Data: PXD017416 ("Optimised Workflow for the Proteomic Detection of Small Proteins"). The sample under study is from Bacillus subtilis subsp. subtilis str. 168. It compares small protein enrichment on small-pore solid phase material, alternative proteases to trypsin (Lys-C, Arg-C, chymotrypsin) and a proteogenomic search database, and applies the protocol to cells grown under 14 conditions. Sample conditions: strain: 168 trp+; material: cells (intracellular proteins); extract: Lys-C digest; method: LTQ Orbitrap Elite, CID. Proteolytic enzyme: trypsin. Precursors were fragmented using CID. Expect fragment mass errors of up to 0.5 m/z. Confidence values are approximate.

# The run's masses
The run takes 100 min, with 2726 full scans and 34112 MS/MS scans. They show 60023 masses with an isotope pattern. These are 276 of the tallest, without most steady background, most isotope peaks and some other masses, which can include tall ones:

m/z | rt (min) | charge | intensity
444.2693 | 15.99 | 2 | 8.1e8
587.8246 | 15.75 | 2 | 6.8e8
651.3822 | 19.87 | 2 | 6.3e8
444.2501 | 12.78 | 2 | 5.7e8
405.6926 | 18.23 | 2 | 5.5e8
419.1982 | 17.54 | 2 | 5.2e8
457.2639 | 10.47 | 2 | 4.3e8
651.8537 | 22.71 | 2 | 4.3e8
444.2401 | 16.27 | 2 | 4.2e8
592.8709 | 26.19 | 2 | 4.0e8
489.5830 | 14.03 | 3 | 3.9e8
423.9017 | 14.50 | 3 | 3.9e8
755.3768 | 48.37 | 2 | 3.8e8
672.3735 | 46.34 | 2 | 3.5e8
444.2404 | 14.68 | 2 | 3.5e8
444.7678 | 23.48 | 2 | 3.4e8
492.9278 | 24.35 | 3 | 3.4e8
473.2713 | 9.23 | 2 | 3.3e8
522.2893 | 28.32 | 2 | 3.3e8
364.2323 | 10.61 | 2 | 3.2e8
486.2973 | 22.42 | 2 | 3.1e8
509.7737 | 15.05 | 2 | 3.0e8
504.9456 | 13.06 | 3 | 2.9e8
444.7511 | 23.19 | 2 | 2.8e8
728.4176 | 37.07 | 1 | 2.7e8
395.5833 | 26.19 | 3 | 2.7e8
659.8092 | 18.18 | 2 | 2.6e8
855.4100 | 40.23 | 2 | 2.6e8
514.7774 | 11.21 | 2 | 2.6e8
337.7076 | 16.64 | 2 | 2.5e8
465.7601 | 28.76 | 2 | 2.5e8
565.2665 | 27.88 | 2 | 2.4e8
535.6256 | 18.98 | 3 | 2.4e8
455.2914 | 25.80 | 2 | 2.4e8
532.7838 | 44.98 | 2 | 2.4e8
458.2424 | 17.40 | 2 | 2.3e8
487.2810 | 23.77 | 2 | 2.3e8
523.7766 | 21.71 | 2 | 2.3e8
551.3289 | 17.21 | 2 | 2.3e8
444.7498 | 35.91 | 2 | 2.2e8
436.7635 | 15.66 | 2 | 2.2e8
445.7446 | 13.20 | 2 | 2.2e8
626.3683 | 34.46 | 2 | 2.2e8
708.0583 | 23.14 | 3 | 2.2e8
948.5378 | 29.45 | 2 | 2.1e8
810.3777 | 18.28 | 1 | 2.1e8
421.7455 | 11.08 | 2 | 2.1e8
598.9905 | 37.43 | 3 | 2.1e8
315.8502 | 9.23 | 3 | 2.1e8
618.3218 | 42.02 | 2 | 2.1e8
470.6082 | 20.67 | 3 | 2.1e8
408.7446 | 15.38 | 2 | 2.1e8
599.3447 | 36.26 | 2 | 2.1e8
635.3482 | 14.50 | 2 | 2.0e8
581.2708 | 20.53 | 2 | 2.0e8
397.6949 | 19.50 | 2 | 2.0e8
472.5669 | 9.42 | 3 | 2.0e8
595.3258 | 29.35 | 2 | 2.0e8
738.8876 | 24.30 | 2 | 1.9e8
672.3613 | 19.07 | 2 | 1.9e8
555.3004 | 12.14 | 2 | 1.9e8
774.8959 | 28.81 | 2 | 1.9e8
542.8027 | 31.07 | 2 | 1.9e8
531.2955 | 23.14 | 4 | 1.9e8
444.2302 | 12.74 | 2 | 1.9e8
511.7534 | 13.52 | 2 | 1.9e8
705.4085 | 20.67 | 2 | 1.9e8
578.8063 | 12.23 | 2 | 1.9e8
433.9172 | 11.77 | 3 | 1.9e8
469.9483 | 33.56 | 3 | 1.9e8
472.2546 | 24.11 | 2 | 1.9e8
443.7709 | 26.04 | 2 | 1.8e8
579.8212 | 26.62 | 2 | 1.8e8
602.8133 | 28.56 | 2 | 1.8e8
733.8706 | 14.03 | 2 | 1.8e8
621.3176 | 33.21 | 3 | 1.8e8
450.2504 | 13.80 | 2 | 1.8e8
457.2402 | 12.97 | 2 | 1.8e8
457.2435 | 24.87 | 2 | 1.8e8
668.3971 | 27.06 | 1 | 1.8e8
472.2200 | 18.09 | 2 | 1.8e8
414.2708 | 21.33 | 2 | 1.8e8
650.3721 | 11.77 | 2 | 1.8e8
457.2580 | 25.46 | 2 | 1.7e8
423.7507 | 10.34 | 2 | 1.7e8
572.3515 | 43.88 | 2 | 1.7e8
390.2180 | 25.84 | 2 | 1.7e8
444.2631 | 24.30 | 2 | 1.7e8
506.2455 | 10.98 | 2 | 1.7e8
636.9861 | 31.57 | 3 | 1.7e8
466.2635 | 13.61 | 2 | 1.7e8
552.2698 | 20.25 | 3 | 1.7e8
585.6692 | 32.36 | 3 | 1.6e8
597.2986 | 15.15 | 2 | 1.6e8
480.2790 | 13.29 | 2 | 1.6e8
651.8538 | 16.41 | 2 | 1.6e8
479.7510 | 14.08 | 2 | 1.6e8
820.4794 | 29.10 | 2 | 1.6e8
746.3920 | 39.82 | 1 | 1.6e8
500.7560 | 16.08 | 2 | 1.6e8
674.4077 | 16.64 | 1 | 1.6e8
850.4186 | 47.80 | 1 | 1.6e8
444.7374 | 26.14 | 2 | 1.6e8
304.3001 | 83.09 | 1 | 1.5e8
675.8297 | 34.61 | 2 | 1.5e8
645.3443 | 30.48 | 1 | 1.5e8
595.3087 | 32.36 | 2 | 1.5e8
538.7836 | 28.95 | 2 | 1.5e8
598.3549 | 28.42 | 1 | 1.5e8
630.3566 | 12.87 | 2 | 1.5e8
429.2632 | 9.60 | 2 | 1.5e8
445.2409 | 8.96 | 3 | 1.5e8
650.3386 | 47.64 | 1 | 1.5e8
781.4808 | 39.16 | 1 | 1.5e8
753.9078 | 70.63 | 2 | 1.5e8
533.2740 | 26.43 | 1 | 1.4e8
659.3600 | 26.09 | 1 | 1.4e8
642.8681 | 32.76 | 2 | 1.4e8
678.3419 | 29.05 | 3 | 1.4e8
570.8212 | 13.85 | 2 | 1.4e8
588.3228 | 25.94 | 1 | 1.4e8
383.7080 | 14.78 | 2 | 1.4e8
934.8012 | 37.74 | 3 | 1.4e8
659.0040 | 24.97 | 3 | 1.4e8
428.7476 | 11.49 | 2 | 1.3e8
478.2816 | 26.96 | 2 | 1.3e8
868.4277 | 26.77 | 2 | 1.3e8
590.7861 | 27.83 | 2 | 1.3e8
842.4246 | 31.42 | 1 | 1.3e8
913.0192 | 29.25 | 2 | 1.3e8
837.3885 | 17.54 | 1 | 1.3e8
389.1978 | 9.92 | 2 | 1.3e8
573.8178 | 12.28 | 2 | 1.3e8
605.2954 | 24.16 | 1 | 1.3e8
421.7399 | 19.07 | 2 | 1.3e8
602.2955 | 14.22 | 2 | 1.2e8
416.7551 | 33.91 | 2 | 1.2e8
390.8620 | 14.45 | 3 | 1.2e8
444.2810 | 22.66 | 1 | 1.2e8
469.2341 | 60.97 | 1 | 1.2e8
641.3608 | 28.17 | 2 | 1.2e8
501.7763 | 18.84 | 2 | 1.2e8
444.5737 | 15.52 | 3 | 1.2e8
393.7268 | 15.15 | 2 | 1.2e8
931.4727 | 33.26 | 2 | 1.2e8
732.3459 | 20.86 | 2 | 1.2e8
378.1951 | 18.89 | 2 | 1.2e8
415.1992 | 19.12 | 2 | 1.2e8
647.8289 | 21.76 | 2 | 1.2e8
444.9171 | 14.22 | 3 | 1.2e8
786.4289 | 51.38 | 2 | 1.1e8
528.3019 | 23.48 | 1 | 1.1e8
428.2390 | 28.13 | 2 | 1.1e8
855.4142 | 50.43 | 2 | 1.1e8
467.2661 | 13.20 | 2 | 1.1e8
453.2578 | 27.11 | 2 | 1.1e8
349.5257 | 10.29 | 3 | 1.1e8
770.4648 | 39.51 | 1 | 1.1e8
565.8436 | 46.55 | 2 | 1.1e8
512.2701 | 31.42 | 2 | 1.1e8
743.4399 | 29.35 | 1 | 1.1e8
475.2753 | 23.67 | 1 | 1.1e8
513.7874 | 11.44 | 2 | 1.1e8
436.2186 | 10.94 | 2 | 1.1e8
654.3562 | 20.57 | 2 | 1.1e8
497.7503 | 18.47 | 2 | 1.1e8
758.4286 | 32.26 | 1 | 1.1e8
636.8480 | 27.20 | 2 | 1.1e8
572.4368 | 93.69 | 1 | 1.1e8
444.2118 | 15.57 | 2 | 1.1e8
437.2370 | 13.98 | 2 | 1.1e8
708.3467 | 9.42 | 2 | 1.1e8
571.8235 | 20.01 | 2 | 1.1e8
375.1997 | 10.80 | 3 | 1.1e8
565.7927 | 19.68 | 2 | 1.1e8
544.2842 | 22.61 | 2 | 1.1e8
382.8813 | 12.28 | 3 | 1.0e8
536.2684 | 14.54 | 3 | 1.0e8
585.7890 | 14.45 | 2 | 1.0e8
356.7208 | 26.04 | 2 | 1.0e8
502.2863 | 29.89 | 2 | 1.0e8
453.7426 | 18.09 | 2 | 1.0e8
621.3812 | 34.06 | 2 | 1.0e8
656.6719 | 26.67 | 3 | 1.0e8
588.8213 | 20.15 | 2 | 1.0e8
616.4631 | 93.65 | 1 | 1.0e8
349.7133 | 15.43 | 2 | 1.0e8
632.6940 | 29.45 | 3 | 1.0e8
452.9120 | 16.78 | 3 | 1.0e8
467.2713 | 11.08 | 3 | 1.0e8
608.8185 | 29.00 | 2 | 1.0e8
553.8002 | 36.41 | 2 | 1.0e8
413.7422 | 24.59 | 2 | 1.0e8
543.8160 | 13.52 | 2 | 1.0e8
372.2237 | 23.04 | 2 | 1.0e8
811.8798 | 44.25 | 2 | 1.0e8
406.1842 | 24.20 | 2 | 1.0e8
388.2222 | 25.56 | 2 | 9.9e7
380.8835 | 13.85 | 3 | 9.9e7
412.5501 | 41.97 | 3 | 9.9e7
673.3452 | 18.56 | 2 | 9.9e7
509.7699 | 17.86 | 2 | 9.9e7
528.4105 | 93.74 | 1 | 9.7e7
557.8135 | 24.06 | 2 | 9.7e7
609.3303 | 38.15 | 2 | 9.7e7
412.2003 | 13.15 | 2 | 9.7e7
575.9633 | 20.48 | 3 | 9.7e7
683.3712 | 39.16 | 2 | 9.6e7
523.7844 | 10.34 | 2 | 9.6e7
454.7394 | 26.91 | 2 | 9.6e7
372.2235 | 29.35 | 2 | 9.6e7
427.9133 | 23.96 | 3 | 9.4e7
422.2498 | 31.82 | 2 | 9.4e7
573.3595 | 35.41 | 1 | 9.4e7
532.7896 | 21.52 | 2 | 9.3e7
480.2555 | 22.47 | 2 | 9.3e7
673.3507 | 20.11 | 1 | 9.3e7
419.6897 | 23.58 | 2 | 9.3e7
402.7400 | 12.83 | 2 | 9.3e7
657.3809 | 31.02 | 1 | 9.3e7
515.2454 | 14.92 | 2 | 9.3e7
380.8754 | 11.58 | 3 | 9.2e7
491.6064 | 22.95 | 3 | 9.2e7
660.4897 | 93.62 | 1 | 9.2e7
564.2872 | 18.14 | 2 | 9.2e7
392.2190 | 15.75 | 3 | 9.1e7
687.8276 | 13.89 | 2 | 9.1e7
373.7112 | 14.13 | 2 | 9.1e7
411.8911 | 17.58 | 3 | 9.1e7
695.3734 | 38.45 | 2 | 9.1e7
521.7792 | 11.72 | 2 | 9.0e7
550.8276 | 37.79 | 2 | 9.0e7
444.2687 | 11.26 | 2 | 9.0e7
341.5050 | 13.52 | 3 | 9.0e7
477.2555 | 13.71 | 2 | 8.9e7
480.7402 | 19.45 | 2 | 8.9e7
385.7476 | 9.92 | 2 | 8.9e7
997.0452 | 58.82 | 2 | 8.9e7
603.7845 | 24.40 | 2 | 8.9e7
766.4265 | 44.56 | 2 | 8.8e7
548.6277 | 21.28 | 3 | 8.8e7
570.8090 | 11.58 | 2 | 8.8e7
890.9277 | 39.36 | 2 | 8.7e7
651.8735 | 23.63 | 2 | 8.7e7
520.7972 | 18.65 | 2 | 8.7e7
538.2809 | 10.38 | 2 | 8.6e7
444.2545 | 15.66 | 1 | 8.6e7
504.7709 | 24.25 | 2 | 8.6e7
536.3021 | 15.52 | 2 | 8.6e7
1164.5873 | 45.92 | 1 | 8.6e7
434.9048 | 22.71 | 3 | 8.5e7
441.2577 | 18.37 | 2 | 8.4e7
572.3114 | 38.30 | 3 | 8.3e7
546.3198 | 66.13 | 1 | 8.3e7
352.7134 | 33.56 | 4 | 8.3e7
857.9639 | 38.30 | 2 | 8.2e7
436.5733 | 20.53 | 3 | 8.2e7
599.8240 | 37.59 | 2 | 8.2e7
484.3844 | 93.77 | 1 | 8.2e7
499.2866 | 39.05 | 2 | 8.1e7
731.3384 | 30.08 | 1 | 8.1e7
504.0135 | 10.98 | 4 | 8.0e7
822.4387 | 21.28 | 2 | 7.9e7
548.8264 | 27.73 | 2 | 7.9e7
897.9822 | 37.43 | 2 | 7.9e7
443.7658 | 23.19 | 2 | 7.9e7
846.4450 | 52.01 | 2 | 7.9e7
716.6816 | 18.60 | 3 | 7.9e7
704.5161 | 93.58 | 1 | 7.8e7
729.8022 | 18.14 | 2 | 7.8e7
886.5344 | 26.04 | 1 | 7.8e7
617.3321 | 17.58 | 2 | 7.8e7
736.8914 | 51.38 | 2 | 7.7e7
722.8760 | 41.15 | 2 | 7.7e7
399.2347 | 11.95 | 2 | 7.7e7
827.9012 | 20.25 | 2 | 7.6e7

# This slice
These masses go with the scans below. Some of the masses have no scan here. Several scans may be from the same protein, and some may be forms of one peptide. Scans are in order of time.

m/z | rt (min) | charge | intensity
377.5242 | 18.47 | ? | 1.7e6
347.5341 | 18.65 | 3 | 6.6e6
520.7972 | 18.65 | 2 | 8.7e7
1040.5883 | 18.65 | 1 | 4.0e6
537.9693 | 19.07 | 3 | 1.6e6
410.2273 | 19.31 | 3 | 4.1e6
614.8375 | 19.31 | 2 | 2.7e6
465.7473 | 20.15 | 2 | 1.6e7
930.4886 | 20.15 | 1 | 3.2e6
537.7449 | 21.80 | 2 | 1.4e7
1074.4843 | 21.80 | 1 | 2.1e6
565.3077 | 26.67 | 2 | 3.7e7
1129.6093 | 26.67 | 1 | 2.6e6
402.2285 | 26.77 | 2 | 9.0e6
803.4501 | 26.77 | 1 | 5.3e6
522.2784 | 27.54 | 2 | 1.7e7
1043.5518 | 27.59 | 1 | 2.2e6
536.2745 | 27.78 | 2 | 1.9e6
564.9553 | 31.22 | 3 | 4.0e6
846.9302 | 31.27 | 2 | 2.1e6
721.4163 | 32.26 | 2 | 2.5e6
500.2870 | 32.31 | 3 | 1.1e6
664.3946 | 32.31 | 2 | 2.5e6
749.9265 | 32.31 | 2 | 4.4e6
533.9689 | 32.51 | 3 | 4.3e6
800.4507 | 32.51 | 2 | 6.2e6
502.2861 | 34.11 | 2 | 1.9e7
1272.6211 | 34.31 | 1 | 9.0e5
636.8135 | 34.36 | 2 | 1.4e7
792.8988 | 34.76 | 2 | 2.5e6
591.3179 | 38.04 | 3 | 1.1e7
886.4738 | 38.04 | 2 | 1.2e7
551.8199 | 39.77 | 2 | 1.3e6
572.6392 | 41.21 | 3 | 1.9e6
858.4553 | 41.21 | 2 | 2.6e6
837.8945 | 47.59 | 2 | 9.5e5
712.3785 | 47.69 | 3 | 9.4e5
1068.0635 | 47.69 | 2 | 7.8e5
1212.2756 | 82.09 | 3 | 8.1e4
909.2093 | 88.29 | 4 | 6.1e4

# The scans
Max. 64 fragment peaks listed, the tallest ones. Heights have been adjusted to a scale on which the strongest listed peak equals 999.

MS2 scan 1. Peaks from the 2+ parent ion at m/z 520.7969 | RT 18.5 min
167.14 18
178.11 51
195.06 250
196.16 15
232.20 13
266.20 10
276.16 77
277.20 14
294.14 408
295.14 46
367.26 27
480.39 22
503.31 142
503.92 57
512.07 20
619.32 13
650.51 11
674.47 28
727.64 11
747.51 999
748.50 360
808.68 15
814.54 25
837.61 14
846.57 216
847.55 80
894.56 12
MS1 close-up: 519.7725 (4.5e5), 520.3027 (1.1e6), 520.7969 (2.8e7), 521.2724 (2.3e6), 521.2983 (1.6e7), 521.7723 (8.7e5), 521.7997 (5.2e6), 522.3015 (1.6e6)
Best candidate: GHVPGIIYGK - confident, 99%
Peak annotations: 367.26 [y3 +YGK], 480.39 [y4 +I], 747.51 [y7 +PGI], 846.57 [y8 +V], 195.06 [b2 +GH], 294.14 [b3 +V], 674.47 [b7], 837.61 [b8 +Y], 894.56 [b9 +G], 178.11 [b2-NH3], 276.16 [b3-H2O], 167.14 [a2], 266.20 [a3], 512.07 [parent-H2O²⁺], 748.50 [y7 M+1], 847.55 [y8 M+1]

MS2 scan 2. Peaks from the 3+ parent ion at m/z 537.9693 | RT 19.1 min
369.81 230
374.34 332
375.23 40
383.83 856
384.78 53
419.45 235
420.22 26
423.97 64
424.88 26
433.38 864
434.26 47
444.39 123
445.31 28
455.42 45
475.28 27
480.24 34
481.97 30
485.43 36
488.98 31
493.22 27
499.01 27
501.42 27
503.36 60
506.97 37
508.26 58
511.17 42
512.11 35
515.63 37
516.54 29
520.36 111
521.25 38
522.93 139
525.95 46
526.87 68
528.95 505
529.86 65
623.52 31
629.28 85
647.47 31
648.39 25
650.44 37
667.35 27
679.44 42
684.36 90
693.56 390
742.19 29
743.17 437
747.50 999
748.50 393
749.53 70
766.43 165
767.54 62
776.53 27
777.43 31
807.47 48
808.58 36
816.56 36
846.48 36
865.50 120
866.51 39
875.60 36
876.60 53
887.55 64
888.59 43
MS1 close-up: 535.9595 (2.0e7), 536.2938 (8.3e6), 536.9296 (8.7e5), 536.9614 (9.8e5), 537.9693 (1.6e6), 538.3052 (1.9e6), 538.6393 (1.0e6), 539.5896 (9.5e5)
Relative to scan 1, the neutral mass is about 571.31 Da heavier. Shared peaks include scan 1's y4, y7 and y8. Shifted by that mass: scan 1's b2 to 766.43 (b7 here), b3 to 865.50 (b8 here).
Best candidate: NIRTSGHVPGIIYGK - confident, 99%
Peak annotations: 480.24 [y4], 650.44 [y6 +GI], 747.50 [y7 +P], 374.34 [y7²⁺], 846.48 [y8 +V], 629.28 [b6], 766.43 [b7 +H], 383.83 [b7²⁺], 865.50 [b8 +V], 433.38 [b8²⁺], 684.36 [y13-NH3²⁺ or y13-H2O²⁺], 748.50 [y7 M+1], 767.54 [b7 M+1], 866.51 [b8 M+1]

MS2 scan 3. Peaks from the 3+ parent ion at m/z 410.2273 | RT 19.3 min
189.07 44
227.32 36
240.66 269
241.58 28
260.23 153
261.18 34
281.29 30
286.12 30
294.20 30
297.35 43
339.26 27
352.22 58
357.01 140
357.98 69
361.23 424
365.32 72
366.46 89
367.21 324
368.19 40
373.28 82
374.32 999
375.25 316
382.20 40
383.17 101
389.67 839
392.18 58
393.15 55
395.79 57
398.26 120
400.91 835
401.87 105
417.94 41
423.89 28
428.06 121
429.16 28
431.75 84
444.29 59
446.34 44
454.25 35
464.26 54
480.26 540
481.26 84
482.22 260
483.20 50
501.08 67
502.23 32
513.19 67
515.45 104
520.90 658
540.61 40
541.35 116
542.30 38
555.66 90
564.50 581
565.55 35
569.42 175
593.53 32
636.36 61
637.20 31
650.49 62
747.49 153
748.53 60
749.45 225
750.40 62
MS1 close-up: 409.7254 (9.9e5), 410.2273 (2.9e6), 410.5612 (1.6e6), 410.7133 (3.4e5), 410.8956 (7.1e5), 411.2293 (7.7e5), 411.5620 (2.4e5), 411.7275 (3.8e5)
Compared with scan 1, the neutral mass is about 188.08 Da heavier. The peaks in common include that scan's y3, y4 and y7. Shifted by that mass: scan 1's b2 to 383.17 (b4 here), b3 to 482.22 (b5 here).
Best candidate: TSGHVPGIIYGK - confident, 99%
Peak annotations: 367.21 [y3 +YGK], 480.26 [y4 +I], 240.66 [y4²⁺], 650.49 [y6 +GI], 747.49 [y7 +P], 374.32 [y7²⁺], 423.89 [y8²⁺ +V], 520.90 [y10²⁺ +GH], 564.50 [y11²⁺ +S], 189.07 [b2 +TS], 383.17 [b4 +GH], 482.22 [b5 +V], 636.36 [b7 +PG], 749.45 [b8 +I], 431.75 [b9²⁺ +I], 464.26 [b5-H2O], 368.19 [y3 M+1], 481.26 [y4 M+1], 483.20 [b5 M+1], 637.20 [b7 M+1], 748.53 [y7 M+1], 750.40 [b8 M+1]

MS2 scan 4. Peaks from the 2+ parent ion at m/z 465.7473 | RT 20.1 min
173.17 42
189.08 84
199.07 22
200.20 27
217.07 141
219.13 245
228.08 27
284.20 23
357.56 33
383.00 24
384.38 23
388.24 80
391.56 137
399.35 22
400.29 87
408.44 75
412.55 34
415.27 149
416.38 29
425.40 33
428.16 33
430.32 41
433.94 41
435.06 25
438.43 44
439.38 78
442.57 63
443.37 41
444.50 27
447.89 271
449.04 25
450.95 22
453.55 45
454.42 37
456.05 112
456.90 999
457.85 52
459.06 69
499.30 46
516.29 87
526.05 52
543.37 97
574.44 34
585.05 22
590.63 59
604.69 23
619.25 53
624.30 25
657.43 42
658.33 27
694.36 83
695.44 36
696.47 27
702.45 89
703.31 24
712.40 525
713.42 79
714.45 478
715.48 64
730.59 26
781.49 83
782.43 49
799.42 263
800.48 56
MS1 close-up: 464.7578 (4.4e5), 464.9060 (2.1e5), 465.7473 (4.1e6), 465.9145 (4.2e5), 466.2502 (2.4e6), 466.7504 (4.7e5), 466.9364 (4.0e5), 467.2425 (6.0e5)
Best candidate: DTGNKPVSL - confident, 99%
Peak annotations: 219.13 [y2 +SL], 415.27 [y4 +PV], 543.37 [y5 +K], 657.43 [y6 +N], 714.45 [y7 +G], 217.07 [b2 +DT], 388.24 [b4 +GN], 516.29 [b5 +K], 712.40 [b7 +PV], 799.42 [b8 +S], 400.29 [b8²⁺], 199.07 [b2-H2O], 499.30 [b5-NH3], 694.36 [b7-H2O], 781.49 [b8-H2O], 189.08 [a2], 456.90 [parent-H2O²⁺], 416.38 [y4 M+1], 713.42 [b7 M+1], 715.48 [y7 M+1], 800.48 [b8 M+1]

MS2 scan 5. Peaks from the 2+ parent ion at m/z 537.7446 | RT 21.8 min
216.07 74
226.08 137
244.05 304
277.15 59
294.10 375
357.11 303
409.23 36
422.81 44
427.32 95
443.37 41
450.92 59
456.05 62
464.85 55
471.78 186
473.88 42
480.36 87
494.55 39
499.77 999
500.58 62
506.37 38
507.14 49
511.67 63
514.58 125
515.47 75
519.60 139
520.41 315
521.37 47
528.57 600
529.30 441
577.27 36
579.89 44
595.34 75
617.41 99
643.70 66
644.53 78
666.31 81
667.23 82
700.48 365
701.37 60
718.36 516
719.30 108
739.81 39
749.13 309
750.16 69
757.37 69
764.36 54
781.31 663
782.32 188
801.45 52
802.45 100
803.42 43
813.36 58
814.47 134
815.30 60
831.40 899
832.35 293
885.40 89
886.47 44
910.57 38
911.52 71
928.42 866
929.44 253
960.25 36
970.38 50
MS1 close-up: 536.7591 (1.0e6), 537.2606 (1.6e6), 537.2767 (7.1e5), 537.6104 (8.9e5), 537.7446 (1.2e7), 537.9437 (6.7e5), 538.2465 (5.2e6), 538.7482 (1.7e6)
Best candidate: NEITHADFQ - confident, 99%
Peak annotations: 294.10 [y2 +FQ], 409.23 [y3 +D], 617.41 [y5 +HA], 718.36 [y6 +T], 831.40 [y7 +I], 244.05 [b2 +NE], 357.11 [b3 +I], 595.34 [b5 +TH], 666.31 [b6 +A], 781.31 [b7 +D], 928.42 [b8 +F], 277.15 [y2-NH3], 813.36 [y7-H2O], 471.78 [y8-H2O²⁺], 226.08 [b2-H2O], 577.27 [b5-H2O], 764.36 [b7-NH3], 216.07 [a2], 528.57 [parent-H2O²⁺], 719.30 [y6 M+1], 782.32 [b7 M+1], 832.35 [y7 M+1], 929.44 [b8 M+1]

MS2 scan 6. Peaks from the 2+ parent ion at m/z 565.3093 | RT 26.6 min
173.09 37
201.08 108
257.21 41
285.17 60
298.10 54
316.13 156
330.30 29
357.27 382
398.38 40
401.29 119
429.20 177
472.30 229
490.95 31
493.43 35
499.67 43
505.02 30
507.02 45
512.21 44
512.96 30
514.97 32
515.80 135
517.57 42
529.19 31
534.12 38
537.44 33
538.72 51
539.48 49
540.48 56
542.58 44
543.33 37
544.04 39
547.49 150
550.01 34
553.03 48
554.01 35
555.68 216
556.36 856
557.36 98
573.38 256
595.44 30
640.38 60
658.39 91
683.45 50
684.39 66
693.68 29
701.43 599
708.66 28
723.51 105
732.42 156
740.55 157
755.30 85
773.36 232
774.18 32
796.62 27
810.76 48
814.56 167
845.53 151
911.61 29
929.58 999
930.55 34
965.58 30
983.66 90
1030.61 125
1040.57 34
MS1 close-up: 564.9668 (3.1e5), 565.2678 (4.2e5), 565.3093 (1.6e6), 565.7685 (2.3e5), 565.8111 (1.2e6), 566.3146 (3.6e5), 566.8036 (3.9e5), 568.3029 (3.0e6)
Best candidate: VTDLQTDPLK - confident, 99%
Peak annotations: 357.27 [y3 +PLK], 472.30 [y4 +D], 573.38 [y5 +T], 701.43 [y6 +Q], 814.56 [y7 +L], 929.58 [y8 +D], 1030.61 [y9 +T], 515.80 [y9²⁺], 201.08 [b2 +VT], 316.13 [b3 +D], 429.20 [b4 +L], 658.39 [b6 +QT], 773.36 [b7 +D], 983.66 [b9 +PL], 683.45 [y6-H2O], 684.39 [y6-NH3], 911.61 [y8-H2O], 298.10 [b3-H2O], 640.38 [b6-H2O], 755.30 [b7-H2O], 965.58 [b9-H2O], 173.09 [a2], 401.29 [a4], 556.36 [parent-H2O²⁺], 774.18 [b7 M+1], 930.55 [y8 M+1]

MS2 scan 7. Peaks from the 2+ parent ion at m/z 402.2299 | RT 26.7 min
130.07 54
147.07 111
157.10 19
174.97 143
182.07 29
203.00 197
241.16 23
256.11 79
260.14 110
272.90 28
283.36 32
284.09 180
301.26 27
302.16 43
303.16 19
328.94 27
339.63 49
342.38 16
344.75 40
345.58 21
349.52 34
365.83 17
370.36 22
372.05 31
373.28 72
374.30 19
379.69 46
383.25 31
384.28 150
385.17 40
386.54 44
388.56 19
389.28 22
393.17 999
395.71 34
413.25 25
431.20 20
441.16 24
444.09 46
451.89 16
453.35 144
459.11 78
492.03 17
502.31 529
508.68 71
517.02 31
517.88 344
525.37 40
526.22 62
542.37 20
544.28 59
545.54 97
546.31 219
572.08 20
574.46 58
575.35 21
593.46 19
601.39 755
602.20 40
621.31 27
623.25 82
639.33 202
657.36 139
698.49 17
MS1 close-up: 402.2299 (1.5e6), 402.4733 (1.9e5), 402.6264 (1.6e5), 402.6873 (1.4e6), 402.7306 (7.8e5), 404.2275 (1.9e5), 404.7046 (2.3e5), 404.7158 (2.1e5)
Best candidate: DSVELIK - confident, 99%
Peak annotations: 147.07 [y1 +K], 260.14 [y2 +I], 373.28 [y3 +L], 502.31 [y4 +E], 601.39 [y5 +V], 344.75 [y6²⁺ +S], 203.00 [b2 +DS], 302.16 [b3 +V], 431.20 [b4 +E], 544.28 [b5 +L], 657.36 [b6 +I], 130.07 [y1-NH3], 284.09 [b3-H2O], 413.25 [b4-H2O], 526.22 [b5-H2O], 639.33 [b6-H2O], 174.97 [a2], 393.17 [parent-H2O²⁺], 374.30 [y3 M+1], 602.20 [y5 M+1]

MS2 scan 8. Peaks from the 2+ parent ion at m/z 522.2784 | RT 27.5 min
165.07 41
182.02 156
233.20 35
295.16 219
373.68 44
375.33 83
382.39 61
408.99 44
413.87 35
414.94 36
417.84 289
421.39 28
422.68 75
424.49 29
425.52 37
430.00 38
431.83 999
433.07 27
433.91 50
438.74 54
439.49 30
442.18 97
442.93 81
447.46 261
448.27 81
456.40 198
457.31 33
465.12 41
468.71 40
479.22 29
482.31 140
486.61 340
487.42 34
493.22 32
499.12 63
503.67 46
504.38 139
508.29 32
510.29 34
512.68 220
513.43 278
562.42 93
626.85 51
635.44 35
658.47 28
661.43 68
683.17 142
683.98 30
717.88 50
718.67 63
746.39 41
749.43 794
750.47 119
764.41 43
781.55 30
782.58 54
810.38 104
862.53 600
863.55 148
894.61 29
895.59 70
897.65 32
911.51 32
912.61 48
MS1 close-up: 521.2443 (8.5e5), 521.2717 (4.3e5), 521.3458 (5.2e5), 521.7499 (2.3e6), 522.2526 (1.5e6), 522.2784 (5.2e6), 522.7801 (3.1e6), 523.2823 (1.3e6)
Relative to scan 3, this peptide measures about 185.12 Da lighter. Recurring here: scan 3's b5, b8 and b9²⁺. Moved by the same mass: that scan's y3 to 182.02 (y1 here), y4 to 295.16 (y2 here), y7 to 562.42 (y5 here).
Best candidate: TSGHVPGIIY - confident, 98%
Peak annotations: 182.02 [y1 +Y], 295.16 [y2 +I], 562.42 [y5 +PGI], 661.43 [y6 +V], 482.31 [b5], 749.43 [b8 +PGI], 375.33 [b8²⁺], 862.53 [b9 +I], 431.83 [b9²⁺], 513.43 [parent-H2O²⁺], 750.47 [b8 M+1], 863.55 [b9 M+1]

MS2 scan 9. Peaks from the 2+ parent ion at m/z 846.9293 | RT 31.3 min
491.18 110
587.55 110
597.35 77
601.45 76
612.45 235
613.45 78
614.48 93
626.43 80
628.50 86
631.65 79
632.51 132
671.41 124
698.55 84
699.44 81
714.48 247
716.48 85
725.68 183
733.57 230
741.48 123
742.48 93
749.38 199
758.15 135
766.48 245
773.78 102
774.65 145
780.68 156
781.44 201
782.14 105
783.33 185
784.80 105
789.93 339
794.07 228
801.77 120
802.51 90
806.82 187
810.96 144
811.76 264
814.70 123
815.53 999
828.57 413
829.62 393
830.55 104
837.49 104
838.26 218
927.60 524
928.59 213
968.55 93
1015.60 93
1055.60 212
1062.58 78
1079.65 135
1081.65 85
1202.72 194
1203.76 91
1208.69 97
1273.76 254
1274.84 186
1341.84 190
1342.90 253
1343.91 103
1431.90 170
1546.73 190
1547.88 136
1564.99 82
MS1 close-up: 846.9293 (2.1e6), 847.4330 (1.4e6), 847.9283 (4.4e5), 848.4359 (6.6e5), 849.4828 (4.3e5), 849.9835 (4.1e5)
Best candidate: VGRLGELSDQFASADK - confident, 99%
Peak annotations: 766.48 [y7], 968.55 [y9 +SD], 1081.65 [y10 +L], 612.45 [b6], 927.60 [b9 +LSD], 1055.60 [b10 +Q], 1202.72 [b11 +F], 1273.76 [b12 +A], 1431.90 [b14 +SA], 1546.73 [b15 +D], 838.26 [parent-H2O²⁺], 613.45 [b6 M+1], 928.59 [b9 M+1], 1203.76 [b11 M+1], 1274.84 [b12 M+1], 1547.88 [b15 M+1]

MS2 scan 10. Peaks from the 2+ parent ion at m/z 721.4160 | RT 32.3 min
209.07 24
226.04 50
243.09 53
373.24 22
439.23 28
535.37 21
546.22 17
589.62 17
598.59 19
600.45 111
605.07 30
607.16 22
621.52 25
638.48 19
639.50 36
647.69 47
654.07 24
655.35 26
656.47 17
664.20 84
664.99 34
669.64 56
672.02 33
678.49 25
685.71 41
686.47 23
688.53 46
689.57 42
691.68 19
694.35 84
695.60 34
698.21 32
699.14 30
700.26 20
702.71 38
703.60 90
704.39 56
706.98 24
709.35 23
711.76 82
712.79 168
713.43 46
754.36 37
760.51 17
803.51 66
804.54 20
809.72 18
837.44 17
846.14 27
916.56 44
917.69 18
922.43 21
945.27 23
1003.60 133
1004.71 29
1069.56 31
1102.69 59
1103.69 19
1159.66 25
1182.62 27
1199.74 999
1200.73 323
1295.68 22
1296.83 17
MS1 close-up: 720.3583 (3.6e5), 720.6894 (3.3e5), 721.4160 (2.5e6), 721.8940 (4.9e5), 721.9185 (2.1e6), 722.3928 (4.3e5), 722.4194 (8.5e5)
Against scan 7, the neutral mass is about 638.37 Da heavier. Recurring here: scan 7's y3. Shifted by that mass, divided by the ion's charge: that scan's b4 to 1069.56 (b10 here), b6 to 1295.68 (b12 here), y6²⁺ to 664.20 (y12²⁺ here).
Best candidate: NKPVSLDSVELIK - confident, 99%
Peak annotations: 373.24 [y3 +LIK], 688.53 [y6 +SVE], 803.51 [y7 +D], 916.56 [y8 +L], 1003.60 [y9 +S], 1102.69 [y10 +V], 1199.74 [y11 +P], 600.45 [y11²⁺], 664.20 [y12²⁺ +K], 243.09 [b2 +NK], 439.23 [b4 +PV], 639.50 [b6 +SL], 754.36 [b7 +D], 1069.56 [b10 +SVE], 1295.68 [b12 +LI], 621.52 [b6-H2O], 712.79 [parent-H2O²⁺], 804.54 [y7 M+1], 917.69 [y8 M+1], 1004.71 [y9 M+1], 1103.69 [y10 M+1], 1200.73 [y11 M+1], 1296.83 [b12 M+1]

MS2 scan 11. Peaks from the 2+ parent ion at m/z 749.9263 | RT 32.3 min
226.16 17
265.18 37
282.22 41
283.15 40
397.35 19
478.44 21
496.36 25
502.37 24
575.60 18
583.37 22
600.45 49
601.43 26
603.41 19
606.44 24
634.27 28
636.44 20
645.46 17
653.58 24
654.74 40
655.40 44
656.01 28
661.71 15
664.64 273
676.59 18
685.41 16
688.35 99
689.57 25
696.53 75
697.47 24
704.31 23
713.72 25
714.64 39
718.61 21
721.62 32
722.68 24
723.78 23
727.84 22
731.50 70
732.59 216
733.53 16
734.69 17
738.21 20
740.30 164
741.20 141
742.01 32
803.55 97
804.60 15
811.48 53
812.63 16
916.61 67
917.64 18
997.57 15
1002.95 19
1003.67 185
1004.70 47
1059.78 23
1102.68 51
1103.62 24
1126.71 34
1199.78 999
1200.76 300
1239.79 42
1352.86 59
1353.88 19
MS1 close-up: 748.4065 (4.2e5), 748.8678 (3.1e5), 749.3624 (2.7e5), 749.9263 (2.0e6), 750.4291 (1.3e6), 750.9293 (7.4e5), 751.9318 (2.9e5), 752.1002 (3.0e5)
Relative to scan 10, this peptide measures about 57.02 Da heavier. Shared peaks include scan 10's y6, y7, y8, y9, y10, y11, y11²⁺ and y12²⁺. Shifted by that mass: scan 10's b4 to 496.36 (b5 here), b6 to 696.53 (b7 here), b7 to 811.48 (b8 here), b10 to 1126.71 (b11 here), b12 to 1352.86 (b13 here).
Best candidate: GNKPVSLDSVELIK - confident, 99%
Peak annotations: 502.37 [y4], 688.35 [y6 +SV], 803.55 [y7 +D], 916.61 [y8 +L], 1003.67 [y9 +S], 1102.68 [y10 +V], 1199.78 [y11 +P], 600.45 [y11²⁺], 664.64 [y12²⁺ +K], 721.62 [y13²⁺ +N], 397.35 [b4], 496.36 [b5 +V], 583.37 [b6 +S], 696.53 [b7 +L], 811.48 [b8 +D], 997.57 [b10 +SV], 1126.71 [b11 +E], 1239.79 [b12 +L], 1352.86 [b13 +I], 282.22 [b3-H2O], 478.44 [b5-H2O], 697.47 [b7 M+1], 804.60 [y7 M+1], 812.63 [b8 M+1], 917.64 [y8 M+1], 1004.70 [y9 M+1], 1103.62 [y10 M+1], 1200.76 [y11 M+1], 1353.88 [b13 M+1]

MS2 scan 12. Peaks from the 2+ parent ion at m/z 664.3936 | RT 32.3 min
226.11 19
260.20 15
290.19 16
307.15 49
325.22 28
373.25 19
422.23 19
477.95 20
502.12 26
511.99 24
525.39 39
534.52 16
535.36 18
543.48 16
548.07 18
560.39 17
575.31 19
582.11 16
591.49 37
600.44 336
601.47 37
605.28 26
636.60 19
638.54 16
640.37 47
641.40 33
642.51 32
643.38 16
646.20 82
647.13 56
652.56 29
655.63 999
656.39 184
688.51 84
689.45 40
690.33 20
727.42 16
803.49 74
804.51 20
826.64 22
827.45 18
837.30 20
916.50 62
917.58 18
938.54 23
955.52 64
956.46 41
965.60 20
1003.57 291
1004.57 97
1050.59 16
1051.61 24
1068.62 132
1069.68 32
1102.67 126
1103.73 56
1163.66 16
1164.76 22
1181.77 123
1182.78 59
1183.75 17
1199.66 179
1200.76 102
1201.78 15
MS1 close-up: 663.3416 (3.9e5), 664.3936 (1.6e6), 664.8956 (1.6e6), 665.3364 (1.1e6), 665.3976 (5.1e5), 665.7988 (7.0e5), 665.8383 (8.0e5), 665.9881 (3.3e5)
Against scan 10, this peptide measures about 114.04 Da lighter. The peaks in common include that scan's y6, y7, y8, y9, y10, y11 and y11²⁺. Shifted by that mass: that scan's b4 to 325.22 (b3 here), b6 to 525.39 (b5 here), b7 to 640.37 (b6 here), b10 to 955.52 (b9 here), b12 to 1181.77 (b11 here).
Best candidate: KPVSLDSVELIK - confident, 99%
Peak annotations: 260.20 [y2 +IK], 688.51 [y6], 803.49 [y7 +D], 916.50 [y8 +L], 1003.57 [y9 +S], 1102.67 [y10 +V], 1199.66 [y11 +P], 600.44 [y11²⁺], 325.22 [b3 +KPV], 525.39 [b5 +SL], 640.37 [b6 +D], 727.42 [b7 +S], 826.64 [b8 +V], 955.52 [b9 +E], 1068.62 [b10 +L], 1181.77 [b11 +I], 307.15 [b3-H2O], 938.54 [b9-NH3], 1051.61 [b10-NH3], 1164.76 [b11-NH3], 655.63 [parent-H2O²⁺], 689.45 [y6 M+1], 804.51 [y7 M+1], 917.58 [y8 M+1], 956.46 [b9 M+1], 1004.57 [y9 M+1], 1069.68 [b10 M+1], 1103.73 [y10 M+1], 1200.76 [y11 M+1]

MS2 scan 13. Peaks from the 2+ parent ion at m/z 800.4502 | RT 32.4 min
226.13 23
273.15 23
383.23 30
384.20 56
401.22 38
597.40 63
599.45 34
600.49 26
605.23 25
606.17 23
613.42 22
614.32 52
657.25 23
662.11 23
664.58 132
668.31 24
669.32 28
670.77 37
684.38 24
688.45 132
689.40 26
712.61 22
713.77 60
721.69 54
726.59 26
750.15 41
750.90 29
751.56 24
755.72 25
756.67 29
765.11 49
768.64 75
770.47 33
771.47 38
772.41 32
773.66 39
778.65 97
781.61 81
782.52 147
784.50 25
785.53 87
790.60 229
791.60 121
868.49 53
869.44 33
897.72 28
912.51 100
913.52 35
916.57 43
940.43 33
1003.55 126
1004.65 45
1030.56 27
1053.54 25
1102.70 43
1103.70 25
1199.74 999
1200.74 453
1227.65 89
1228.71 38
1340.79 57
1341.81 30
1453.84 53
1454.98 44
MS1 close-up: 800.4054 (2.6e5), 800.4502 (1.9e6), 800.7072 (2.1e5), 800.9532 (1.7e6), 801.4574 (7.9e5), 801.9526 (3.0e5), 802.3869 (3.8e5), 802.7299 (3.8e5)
Relative to scan 11, this peptide measures about 101.05 Da heavier. Shared peaks include scan 11's y6, y8, y9, y10, y11 and y12²⁺. Moved by the same mass: scan 11's b5 to 597.40 (b6 here), b6 to 684.38 (b7 here), b8 to 912.51 (b9 here), b11 to 1227.65 (b12 here), b12 to 1340.79 (b13 here).
Best candidate: TGNKPVSLDSVELIK - confident, 99%
Peak annotations: 688.45 [y6], 916.57 [y8 +LD], 1003.55 [y9 +S], 1102.70 [y10 +V], 1199.74 [y11 +P], 664.58 [y12²⁺ +K], 750.15 [y14²⁺ +GN], 273.15 [b3 +TGN], 401.22 [b4 +K], 597.40 [b6 +PV], 684.38 [b7 +S], 912.51 [b9 +LD], 1227.65 [b12 +SVE], 1340.79 [b13 +L], 1453.84 [b14 +I], 785.53 [y7-H2O], 383.23 [b4-H2O], 384.20 [b4-NH3], 689.40 [y6 M+1], 913.52 [b9 M+1], 1004.65 [y9 M+1], 1103.70 [y10 M+1], 1200.74 [y11 M+1], 1228.71 [b12 M+1], 1341.81 [b13 M+1], 1454.98 [b14 M+1]

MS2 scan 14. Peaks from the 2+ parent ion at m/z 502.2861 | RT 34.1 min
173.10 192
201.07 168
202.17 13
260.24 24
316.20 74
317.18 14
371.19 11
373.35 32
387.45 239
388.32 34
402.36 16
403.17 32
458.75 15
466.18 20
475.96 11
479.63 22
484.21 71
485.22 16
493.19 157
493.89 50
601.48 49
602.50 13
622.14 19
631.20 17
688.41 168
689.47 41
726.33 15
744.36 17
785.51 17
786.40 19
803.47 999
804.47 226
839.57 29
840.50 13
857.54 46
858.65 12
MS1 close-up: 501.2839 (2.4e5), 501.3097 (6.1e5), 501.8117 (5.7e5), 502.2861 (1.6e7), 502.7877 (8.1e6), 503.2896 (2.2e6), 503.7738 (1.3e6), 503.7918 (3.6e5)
Relative to scan 7, the neutral mass is about 200.11 Da heavier. Recurring here: scan 7's y2, y3 and y5. Moved by the same mass: scan 7's b2 to 403.17 (b4 here), b5 to 744.36 (b7 here), b6 to 857.54 (b8 here).
Best candidate: SLDSVELIK - confident, 99%
Peak annotations: 260.24 [y2 +IK], 373.35 [y3 +L], 601.48 [y5 +VE], 688.41 [y6 +S], 803.47 [y7 +D], 201.07 [b2 +SL], 316.20 [b3 +D], 403.17 [b4 +S], 744.36 [b7 +VEL], 857.54 [b8 +I], 484.21 [b5-H2O], 839.57 [b8-H2O], 173.10 [a2], 493.19 [parent-H2O²⁺], 485.22 [b5-H2O M+1], 602.50 [y5 M+1], 689.47 [y6 M+1], 804.47 [y7 M+1], 840.50 [b8-H2O M+1], 858.65 [b8 M+1]

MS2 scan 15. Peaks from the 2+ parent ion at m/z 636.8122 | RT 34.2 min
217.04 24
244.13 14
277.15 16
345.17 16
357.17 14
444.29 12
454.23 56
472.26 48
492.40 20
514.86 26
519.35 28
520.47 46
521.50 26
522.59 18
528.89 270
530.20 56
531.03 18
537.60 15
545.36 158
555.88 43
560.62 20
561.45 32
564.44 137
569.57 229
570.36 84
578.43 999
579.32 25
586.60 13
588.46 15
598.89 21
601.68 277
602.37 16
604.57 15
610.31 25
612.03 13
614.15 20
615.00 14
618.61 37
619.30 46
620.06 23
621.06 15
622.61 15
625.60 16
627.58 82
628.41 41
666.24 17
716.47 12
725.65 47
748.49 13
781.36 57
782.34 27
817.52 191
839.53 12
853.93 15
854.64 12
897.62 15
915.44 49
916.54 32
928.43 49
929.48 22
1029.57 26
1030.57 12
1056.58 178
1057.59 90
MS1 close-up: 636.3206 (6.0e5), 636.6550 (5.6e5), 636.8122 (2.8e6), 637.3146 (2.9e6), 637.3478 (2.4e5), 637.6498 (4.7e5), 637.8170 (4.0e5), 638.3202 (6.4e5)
Relative to scan 5, the neutral mass is about 198.14 Da heavier. The peaks in common include scan 5's b7 and b8. Shifted by that mass: that scan's y7 to 1029.57 (y9 here).
Best candidate: NEITHADFQVV - confident, 99%
Peak annotations: 217.04 [y2 +VV], 1029.57 [y9], 781.36 [b7], 928.43 [b8 +F], 1056.58 [b9 +Q], 528.89 [b9²⁺], 578.43 [b10²⁺ +V], 627.58 [parent-H2O²⁺], 782.34 [b7 M+1], 929.48 [b8 M+1], 1030.57 [y9 M+1], 1057.59 [b9 M+1]

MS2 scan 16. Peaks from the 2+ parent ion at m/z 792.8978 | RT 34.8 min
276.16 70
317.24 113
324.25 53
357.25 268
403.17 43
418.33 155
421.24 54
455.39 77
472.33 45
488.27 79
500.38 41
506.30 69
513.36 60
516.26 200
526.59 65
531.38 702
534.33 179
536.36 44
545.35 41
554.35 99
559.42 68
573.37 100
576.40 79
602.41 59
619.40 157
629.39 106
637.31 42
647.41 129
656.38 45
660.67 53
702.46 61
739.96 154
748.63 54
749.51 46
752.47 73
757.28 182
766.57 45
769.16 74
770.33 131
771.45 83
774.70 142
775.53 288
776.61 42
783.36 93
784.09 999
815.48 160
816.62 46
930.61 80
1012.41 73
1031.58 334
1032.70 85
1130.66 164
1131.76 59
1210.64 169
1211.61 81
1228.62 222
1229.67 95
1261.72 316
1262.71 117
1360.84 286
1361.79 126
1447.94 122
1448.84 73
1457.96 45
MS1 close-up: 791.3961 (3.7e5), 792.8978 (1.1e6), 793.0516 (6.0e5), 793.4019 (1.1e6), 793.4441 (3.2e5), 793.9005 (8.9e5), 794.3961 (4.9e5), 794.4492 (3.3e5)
Compared with scan 6, the neutral mass is about 455.18 Da heavier. Shared peaks include that scan's y3, y4, y5 and y9²⁺. Shifted by that mass: that scan's b7 to 1228.62 (b11 here).
Best candidate: HSVMVTDLQ(deam)TDPLK - confident, 99%
Peak annotations: 357.25 [y3 +PLK], 472.33 [y4 +D], 573.37 [y5 +T], 702.46 [y6 +Q(deam)], 815.48 [y7 +L], 930.61 [y8 +D], 1031.58 [y9 +T], 516.26 [y9²⁺], 1130.66 [y10 +V], 1261.72 [y11 +M], 1360.84 [y12 +V], 1447.94 [y13 +S], 324.25 [b3 +HSV], 554.35 [b5 +MV], 770.33 [b7 +TD], 1012.41 [b9 +LQ(deam)], 1228.62 [b11 +TD], 536.36 [b5-H2O], 637.31 [b6-H2O], 752.47 [b7-H2O], 1210.64 [b11-H2O], 784.09 [parent-H2O²⁺], 771.45 [b7 M+1], 816.62 [y7 M+1], 1032.70 [y9 M+1], 1131.76 [y10 M+1], 1229.67 [b11 M+1], 1262.71 [y11 M+1], 1361.79 [y12 M+1], 1448.84 [y13 M+1]

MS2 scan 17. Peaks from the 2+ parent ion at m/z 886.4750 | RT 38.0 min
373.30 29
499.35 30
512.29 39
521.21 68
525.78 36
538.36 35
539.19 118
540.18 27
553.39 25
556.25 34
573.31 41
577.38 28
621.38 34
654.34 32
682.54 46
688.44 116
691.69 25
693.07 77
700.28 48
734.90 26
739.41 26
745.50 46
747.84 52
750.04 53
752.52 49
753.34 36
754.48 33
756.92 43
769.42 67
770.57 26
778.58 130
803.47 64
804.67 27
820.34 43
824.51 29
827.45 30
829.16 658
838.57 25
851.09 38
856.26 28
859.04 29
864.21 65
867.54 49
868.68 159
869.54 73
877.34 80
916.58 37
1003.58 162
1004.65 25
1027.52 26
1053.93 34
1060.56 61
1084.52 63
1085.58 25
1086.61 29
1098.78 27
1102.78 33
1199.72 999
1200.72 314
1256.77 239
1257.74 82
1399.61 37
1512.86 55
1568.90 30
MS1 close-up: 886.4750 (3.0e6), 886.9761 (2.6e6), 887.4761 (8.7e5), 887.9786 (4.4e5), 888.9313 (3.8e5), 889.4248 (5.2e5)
Against scan 13, the neutral mass is about 172.05 Da heavier. Recurring here: scan 13's y6, y8, y9, y10 and y11. Moved by the same mass: scan 13's b4 to 573.31 (b5 here), b6 to 769.42 (b7 here), b9 to 1084.52 (b10 here), b12 to 1399.61 (b13 here), b13 to 1512.86 (b14 here).
Best candidate: DTGNK(cam)PVSLDSVELIK - fairly confident, 90%
Peak annotations: 373.30 [y3 +LIK], 688.44 [y6 +SVE], 803.47 [y7 +D], 916.58 [y8 +L], 1003.58 [y9 +S], 1102.78 [y10 +V], 1199.72 [y11 +P], 693.07 [y12²⁺ +K(cam)], 750.04 [y13²⁺ +N], 778.58 [y14²⁺ +G], 829.16 [y15²⁺ +T], 573.31 [b5], 769.42 [b7 +PV], 1084.52 [b10 +SLD], 1399.61 [b13 +SVE], 1512.86 [b14 +L], 556.25 [b5-NH3], 752.52 [b7-NH3], 877.34 [parent-H2O²⁺], 770.57 [b7 M+1], 1004.65 [y9 M+1], 1200.72 [y11 M+1]

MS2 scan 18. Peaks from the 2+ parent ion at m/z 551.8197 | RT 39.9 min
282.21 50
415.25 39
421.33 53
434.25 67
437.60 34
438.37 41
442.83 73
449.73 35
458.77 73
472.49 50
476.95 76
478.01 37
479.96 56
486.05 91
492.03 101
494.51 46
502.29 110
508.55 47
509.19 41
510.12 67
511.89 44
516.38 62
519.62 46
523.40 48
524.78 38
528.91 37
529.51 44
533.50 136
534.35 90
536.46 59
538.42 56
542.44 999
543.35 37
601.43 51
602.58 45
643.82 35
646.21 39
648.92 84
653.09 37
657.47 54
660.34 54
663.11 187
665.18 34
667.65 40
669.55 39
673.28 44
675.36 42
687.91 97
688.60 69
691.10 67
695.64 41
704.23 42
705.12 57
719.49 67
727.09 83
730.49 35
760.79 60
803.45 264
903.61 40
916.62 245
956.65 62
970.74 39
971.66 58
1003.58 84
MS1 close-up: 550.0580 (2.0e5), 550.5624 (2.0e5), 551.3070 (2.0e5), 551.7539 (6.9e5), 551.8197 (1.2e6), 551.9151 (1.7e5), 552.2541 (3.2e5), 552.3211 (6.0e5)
Compared with scan 14, the neutral mass is about 99.07 Da heavier. Shared peaks include scan 14's y7. Moved by the same mass: scan 14's b3 to 415.25 (b4 here), b8 to 956.65 (b9 here).
Best candidate: VSLDSVELIK - confident, 99%
Peak annotations: 803.45 [y7], 916.62 [y8 +L], 1003.58 [y9 +S], 415.25 [b4], 730.49 [b7 +SVE], 956.65 [b9 +LI], 282.21 [b3-H2O], 502.29 [b5 or y4], 542.44 [parent-H2O²⁺]

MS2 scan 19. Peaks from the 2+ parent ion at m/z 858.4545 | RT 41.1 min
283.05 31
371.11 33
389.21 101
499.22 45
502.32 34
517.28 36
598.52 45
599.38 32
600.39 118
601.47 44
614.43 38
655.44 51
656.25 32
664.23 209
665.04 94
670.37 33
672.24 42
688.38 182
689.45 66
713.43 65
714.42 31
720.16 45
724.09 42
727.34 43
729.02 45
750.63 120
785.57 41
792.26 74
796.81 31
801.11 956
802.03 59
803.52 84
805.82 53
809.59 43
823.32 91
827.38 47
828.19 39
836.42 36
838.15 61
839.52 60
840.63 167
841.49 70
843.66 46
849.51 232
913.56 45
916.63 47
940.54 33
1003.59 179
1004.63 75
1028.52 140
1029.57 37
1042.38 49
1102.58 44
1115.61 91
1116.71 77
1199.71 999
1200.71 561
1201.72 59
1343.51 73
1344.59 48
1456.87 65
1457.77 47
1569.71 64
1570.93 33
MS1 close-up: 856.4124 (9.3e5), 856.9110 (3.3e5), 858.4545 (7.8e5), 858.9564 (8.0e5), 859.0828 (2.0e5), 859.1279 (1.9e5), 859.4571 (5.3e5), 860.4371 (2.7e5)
Compared with scan 17, this peptide measures about 56.04 Da lighter. The peaks in common include that scan's y6, y7, y8, y9, y10 and y11. Shifted by that mass: scan 17's b5 to 517.28, b7 to 713.43, b10 to 1028.52, b13 to 1343.51, b14 to 1456.87.
Best candidate: DTGN(deam)KPVSLDSVELIK - confident, 98%
Peak annotations: 502.32 [y4], 688.38 [y6 +SV], 803.52 [y7 +D], 916.63 [y8 +L], 1003.59 [y9 +S], 1102.58 [y10 +V], 1199.71 [y11 +P], 600.39 [y11²⁺], 750.63 [y14²⁺ +GN(deam)K], 801.11 [y15²⁺ +T], 389.21 [b4], 517.28 [b5 +K], 614.43 [b6 +P], 713.43 [b7 +V], 913.56 [b9 +SL], 1028.52 [b10 +D], 1115.61 [b11 +S], 1343.51 [b13 +VE], 1456.87 [b14 +L], 1569.71 [b15 +I], 670.37 [y6-H2O], 371.11 [b4-H2O], 499.22 [b5-H2O], 849.51 [parent-H2O²⁺], 689.45 [y6 M+1], 714.42 [b7 M+1], 1004.63 [y9 M+1], 1029.57 [b10 M+1], 1116.71 [b11 M+1], 1200.71 [y11 M+1], 1344.59 [b13 M+1], 1457.77 [b14 M+1]

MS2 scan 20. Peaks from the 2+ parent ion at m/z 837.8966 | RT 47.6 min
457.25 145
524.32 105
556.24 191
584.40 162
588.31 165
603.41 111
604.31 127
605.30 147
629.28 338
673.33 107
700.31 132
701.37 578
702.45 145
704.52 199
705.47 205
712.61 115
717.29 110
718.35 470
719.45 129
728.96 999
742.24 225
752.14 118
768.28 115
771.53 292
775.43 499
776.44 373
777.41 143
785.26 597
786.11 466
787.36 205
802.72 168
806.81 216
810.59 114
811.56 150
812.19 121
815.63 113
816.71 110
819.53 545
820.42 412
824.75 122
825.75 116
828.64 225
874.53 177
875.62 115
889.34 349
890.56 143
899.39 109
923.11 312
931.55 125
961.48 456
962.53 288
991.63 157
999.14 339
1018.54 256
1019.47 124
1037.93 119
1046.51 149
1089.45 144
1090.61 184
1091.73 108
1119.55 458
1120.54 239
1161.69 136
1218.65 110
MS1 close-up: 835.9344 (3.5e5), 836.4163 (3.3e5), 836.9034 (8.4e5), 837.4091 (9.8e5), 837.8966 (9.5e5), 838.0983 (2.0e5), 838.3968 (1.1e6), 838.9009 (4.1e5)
Best candidate: TPEEVTEFLSE(cam)HIS - tentative, 45% / TPEEVTEFLSEH(cam)IS - doubtful, 30%
Same sequence; the site is what is uncertain.
Peak annotations (best match): 629.28 [y5], 742.24 [y6 +L], 889.34 [y7 +F], 1018.54 [y8 +E], 1119.55 [y9 +T], 1218.65 [y10 +V], 457.25 [b4], 556.24 [b5 +V], 1046.51 [b9], 728.96 [b12²⁺ +SE(cam)H], 768.28 [b7-H2O], 1019.47 [y8 M+1], 1120.54 [y9 M+1]

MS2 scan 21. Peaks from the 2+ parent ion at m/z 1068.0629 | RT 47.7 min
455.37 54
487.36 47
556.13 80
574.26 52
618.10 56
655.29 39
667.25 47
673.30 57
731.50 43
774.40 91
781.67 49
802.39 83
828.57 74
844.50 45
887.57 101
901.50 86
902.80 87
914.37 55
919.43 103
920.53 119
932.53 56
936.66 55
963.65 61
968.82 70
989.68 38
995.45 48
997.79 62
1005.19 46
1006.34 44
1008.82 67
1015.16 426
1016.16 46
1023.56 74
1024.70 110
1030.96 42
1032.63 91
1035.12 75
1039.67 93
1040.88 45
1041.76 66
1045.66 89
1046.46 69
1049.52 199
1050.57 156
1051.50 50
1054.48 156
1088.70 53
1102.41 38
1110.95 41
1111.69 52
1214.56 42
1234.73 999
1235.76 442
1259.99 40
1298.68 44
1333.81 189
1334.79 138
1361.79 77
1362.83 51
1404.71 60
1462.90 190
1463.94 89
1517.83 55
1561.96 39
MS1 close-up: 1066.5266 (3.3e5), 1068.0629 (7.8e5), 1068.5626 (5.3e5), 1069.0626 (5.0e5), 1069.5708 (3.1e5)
Best candidate: SEDIEVEVPIHLTGEAIGVK - confident, 99%
Peak annotations: 487.36 [y5], 887.57 [y9], 1234.73 [y12 +PIH], 618.10 [y12²⁺], 1333.81 [y13 +V], 1462.90 [y14 +E], 1561.96 [y15 +V], 781.67 [y15²⁺], 902.80 [y17²⁺ +IE], 574.26 [b5], 802.39 [b7 +VE], 901.50 [b8 +V], 1111.69 [b10 +PI], 1361.79 [b12 +HL], 774.40 [y8 or a7], 1024.70 [y10 or y19²⁺], 1235.76 [y12 M+1], 1334.79 [y13 M+1], 1362.83 [b12 M+1], 1463.94 [y14 M+1]

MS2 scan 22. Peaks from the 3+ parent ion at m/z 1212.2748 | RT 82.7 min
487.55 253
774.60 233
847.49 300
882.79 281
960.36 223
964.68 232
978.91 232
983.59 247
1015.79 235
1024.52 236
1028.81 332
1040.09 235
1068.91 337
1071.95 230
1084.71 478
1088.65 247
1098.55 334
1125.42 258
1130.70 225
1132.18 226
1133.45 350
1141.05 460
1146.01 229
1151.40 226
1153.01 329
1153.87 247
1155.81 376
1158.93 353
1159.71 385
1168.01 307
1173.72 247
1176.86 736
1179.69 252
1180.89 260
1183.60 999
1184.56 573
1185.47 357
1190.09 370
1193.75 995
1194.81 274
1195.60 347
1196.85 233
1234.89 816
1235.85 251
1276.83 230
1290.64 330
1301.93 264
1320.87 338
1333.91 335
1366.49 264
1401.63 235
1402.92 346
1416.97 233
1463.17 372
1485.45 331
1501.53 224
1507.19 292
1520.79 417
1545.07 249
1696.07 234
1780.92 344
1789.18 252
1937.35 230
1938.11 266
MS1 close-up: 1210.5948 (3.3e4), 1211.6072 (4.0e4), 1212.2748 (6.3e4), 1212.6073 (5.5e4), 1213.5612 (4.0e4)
Against scan 21, the neutral mass is about 1499.69 Da heavier. Recurring here: scan 21's y5, y12, y13 and y14.
Best candidate: NEITHADFQVVN(deam)MSEDIEVEVPIHLTGEAIGVK - leaning, 65% / NEITHADFQVVNMSEDIEVEVPIHLTGEAIGVK as its M+1 isotope - doubtful, 10% / NEITHADFQ(deam)VVNMSEDIEVEVPIHLTGEAIGVK - doubtful, 5%
Peak annotations (best match): 487.55 [y5], 774.60 [y8 +TGE], 1234.89 [y12], 1333.91 [y13 +V], 1463.17 [y14 +E], 960.36 [y18²⁺], 1290.64 [y24²⁺], 1485.45 [y27²⁺ +DFQ], 1520.79 [y28²⁺ +A], 1155.81 [b10], 1545.07 [y15-NH3], 1015.79 [y19-H2O²⁺], 1028.81 [b18-H2O²⁺], 1501.53 [b27-H2O²⁺], 1024.52 [y10 or y19²⁺], 1235.85 [y12 M+1]

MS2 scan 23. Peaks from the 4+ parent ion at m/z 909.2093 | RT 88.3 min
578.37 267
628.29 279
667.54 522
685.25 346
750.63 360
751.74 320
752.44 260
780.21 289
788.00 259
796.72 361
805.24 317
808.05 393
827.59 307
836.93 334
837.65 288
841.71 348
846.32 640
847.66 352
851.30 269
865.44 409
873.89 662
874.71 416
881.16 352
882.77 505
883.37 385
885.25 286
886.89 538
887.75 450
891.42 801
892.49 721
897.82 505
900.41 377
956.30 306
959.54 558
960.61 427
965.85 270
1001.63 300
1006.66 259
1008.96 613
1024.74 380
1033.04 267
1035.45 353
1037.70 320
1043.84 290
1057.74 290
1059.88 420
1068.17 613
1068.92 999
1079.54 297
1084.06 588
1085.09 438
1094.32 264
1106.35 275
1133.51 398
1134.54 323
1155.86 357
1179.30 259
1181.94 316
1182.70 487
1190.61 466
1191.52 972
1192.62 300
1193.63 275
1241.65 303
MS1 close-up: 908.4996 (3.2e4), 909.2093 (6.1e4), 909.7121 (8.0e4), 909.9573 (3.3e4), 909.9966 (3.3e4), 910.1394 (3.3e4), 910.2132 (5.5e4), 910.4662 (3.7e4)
Best candidate: NEITHADFQVVNMSEDIEVEVPIHLTGEAIGVK - fairly confident, 90%
Peak annotations: 846.32 [y16²⁺], 1068.17 [y20²⁺], 1133.51 [y21²⁺ +M], 1190.61 [y22²⁺ +N], 628.29 [b11²⁺], 1006.66 [y10-H2O], 578.37 [b10²⁺ or b5-NH3], 1024.74 [y19²⁺ or y10]

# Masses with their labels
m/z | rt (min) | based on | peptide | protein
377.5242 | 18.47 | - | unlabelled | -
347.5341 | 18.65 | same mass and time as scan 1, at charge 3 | GHVPGIIYGK | ctc
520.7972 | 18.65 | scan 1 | GHVPGIIYGK | ctc
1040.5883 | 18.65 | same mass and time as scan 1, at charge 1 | GHVPGIIYGK | ctc
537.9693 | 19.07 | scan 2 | NIRTSGHVPGIIYGK | ctc
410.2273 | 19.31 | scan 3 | TSGHVPGIIYGK | ctc
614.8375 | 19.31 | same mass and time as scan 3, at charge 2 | TSGHVPGIIYGK | ctc
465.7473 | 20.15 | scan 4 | DTGNKPVSL | ctc
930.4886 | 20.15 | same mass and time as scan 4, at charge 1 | DTGNKPVSL | ctc
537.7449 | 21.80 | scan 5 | NEITHADFQ | ctc
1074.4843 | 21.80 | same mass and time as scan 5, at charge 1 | NEITHADFQ | ctc
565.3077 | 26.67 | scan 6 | VTDLQTDPLK | ctc
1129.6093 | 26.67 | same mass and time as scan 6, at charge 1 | VTDLQTDPLK | ctc
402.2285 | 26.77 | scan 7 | DSVELIK | ctc
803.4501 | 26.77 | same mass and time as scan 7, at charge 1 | DSVELIK | ctc
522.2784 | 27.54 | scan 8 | TSGHVPGIIY | ctc
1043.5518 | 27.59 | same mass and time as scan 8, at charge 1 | TSGHVPGIIY | ctc
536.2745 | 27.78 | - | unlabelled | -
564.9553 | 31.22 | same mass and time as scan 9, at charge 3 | VGRLGELSDQFASADK | azoR2
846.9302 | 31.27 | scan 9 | VGRLGELSDQFASADK | azoR2
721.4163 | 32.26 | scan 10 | NKPVSLDSVELIK | ctc
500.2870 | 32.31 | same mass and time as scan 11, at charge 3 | GNKPVSLDSVELIK | ctc
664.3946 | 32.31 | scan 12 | KPVSLDSVELIK | ctc
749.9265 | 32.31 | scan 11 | GNKPVSLDSVELIK | ctc
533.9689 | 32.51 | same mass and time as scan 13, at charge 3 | TGNKPVSLDSVELIK | ctc
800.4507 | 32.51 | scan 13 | TGNKPVSLDSVELIK | ctc
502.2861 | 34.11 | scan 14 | SLDSVELIK | ctc
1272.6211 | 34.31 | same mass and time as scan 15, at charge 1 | NEITHADFQVV | ctc
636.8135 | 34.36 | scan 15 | NEITHADFQVV | ctc
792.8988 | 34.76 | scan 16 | HSVMVTDLQ(deam)TDPLK | ctc
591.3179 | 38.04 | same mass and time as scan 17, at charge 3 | DTGNK(cam)PVSLDSVELIK | ctc
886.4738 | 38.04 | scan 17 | DTGNK(cam)PVSLDSVELIK | ctc
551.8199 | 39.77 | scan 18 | VSLDSVELIK | ctc
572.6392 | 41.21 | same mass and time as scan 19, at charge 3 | DTGN(deam)KPVSLDSVELIK | ctc
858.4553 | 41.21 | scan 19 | DTGN(deam)KPVSLDSVELIK | ctc
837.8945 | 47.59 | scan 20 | TPEEVTEFLSE(cam)HIS (only a guess) | ydbP, if the peptide is right
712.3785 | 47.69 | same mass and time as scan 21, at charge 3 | SEDIEVEVPIHLTGEAIGVK | ctc
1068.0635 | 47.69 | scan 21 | SEDIEVEVPIHLTGEAIGVK | ctc
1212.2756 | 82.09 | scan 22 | NEITHADFQVVN(deam)MSEDIEVEVPIHLTGEAIGVK (uncertain) | ctc, if the peptide is right
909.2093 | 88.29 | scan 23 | NEITHADFQVVNMSEDIEVEVPIHLTGEAIGVK | ctc

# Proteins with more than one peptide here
- Scans 1, 2, 3, 4, 5, 6, 7, 8, 10, 11, 12, 13, 14, 15, 16, 17, 18, 19, 21 and 23: 19 peptides of General stress protein Ctc (ctc, P14194). These scans cover residues 19-49 and 69-115 of its 204 residues. Scan 22 may belong here too.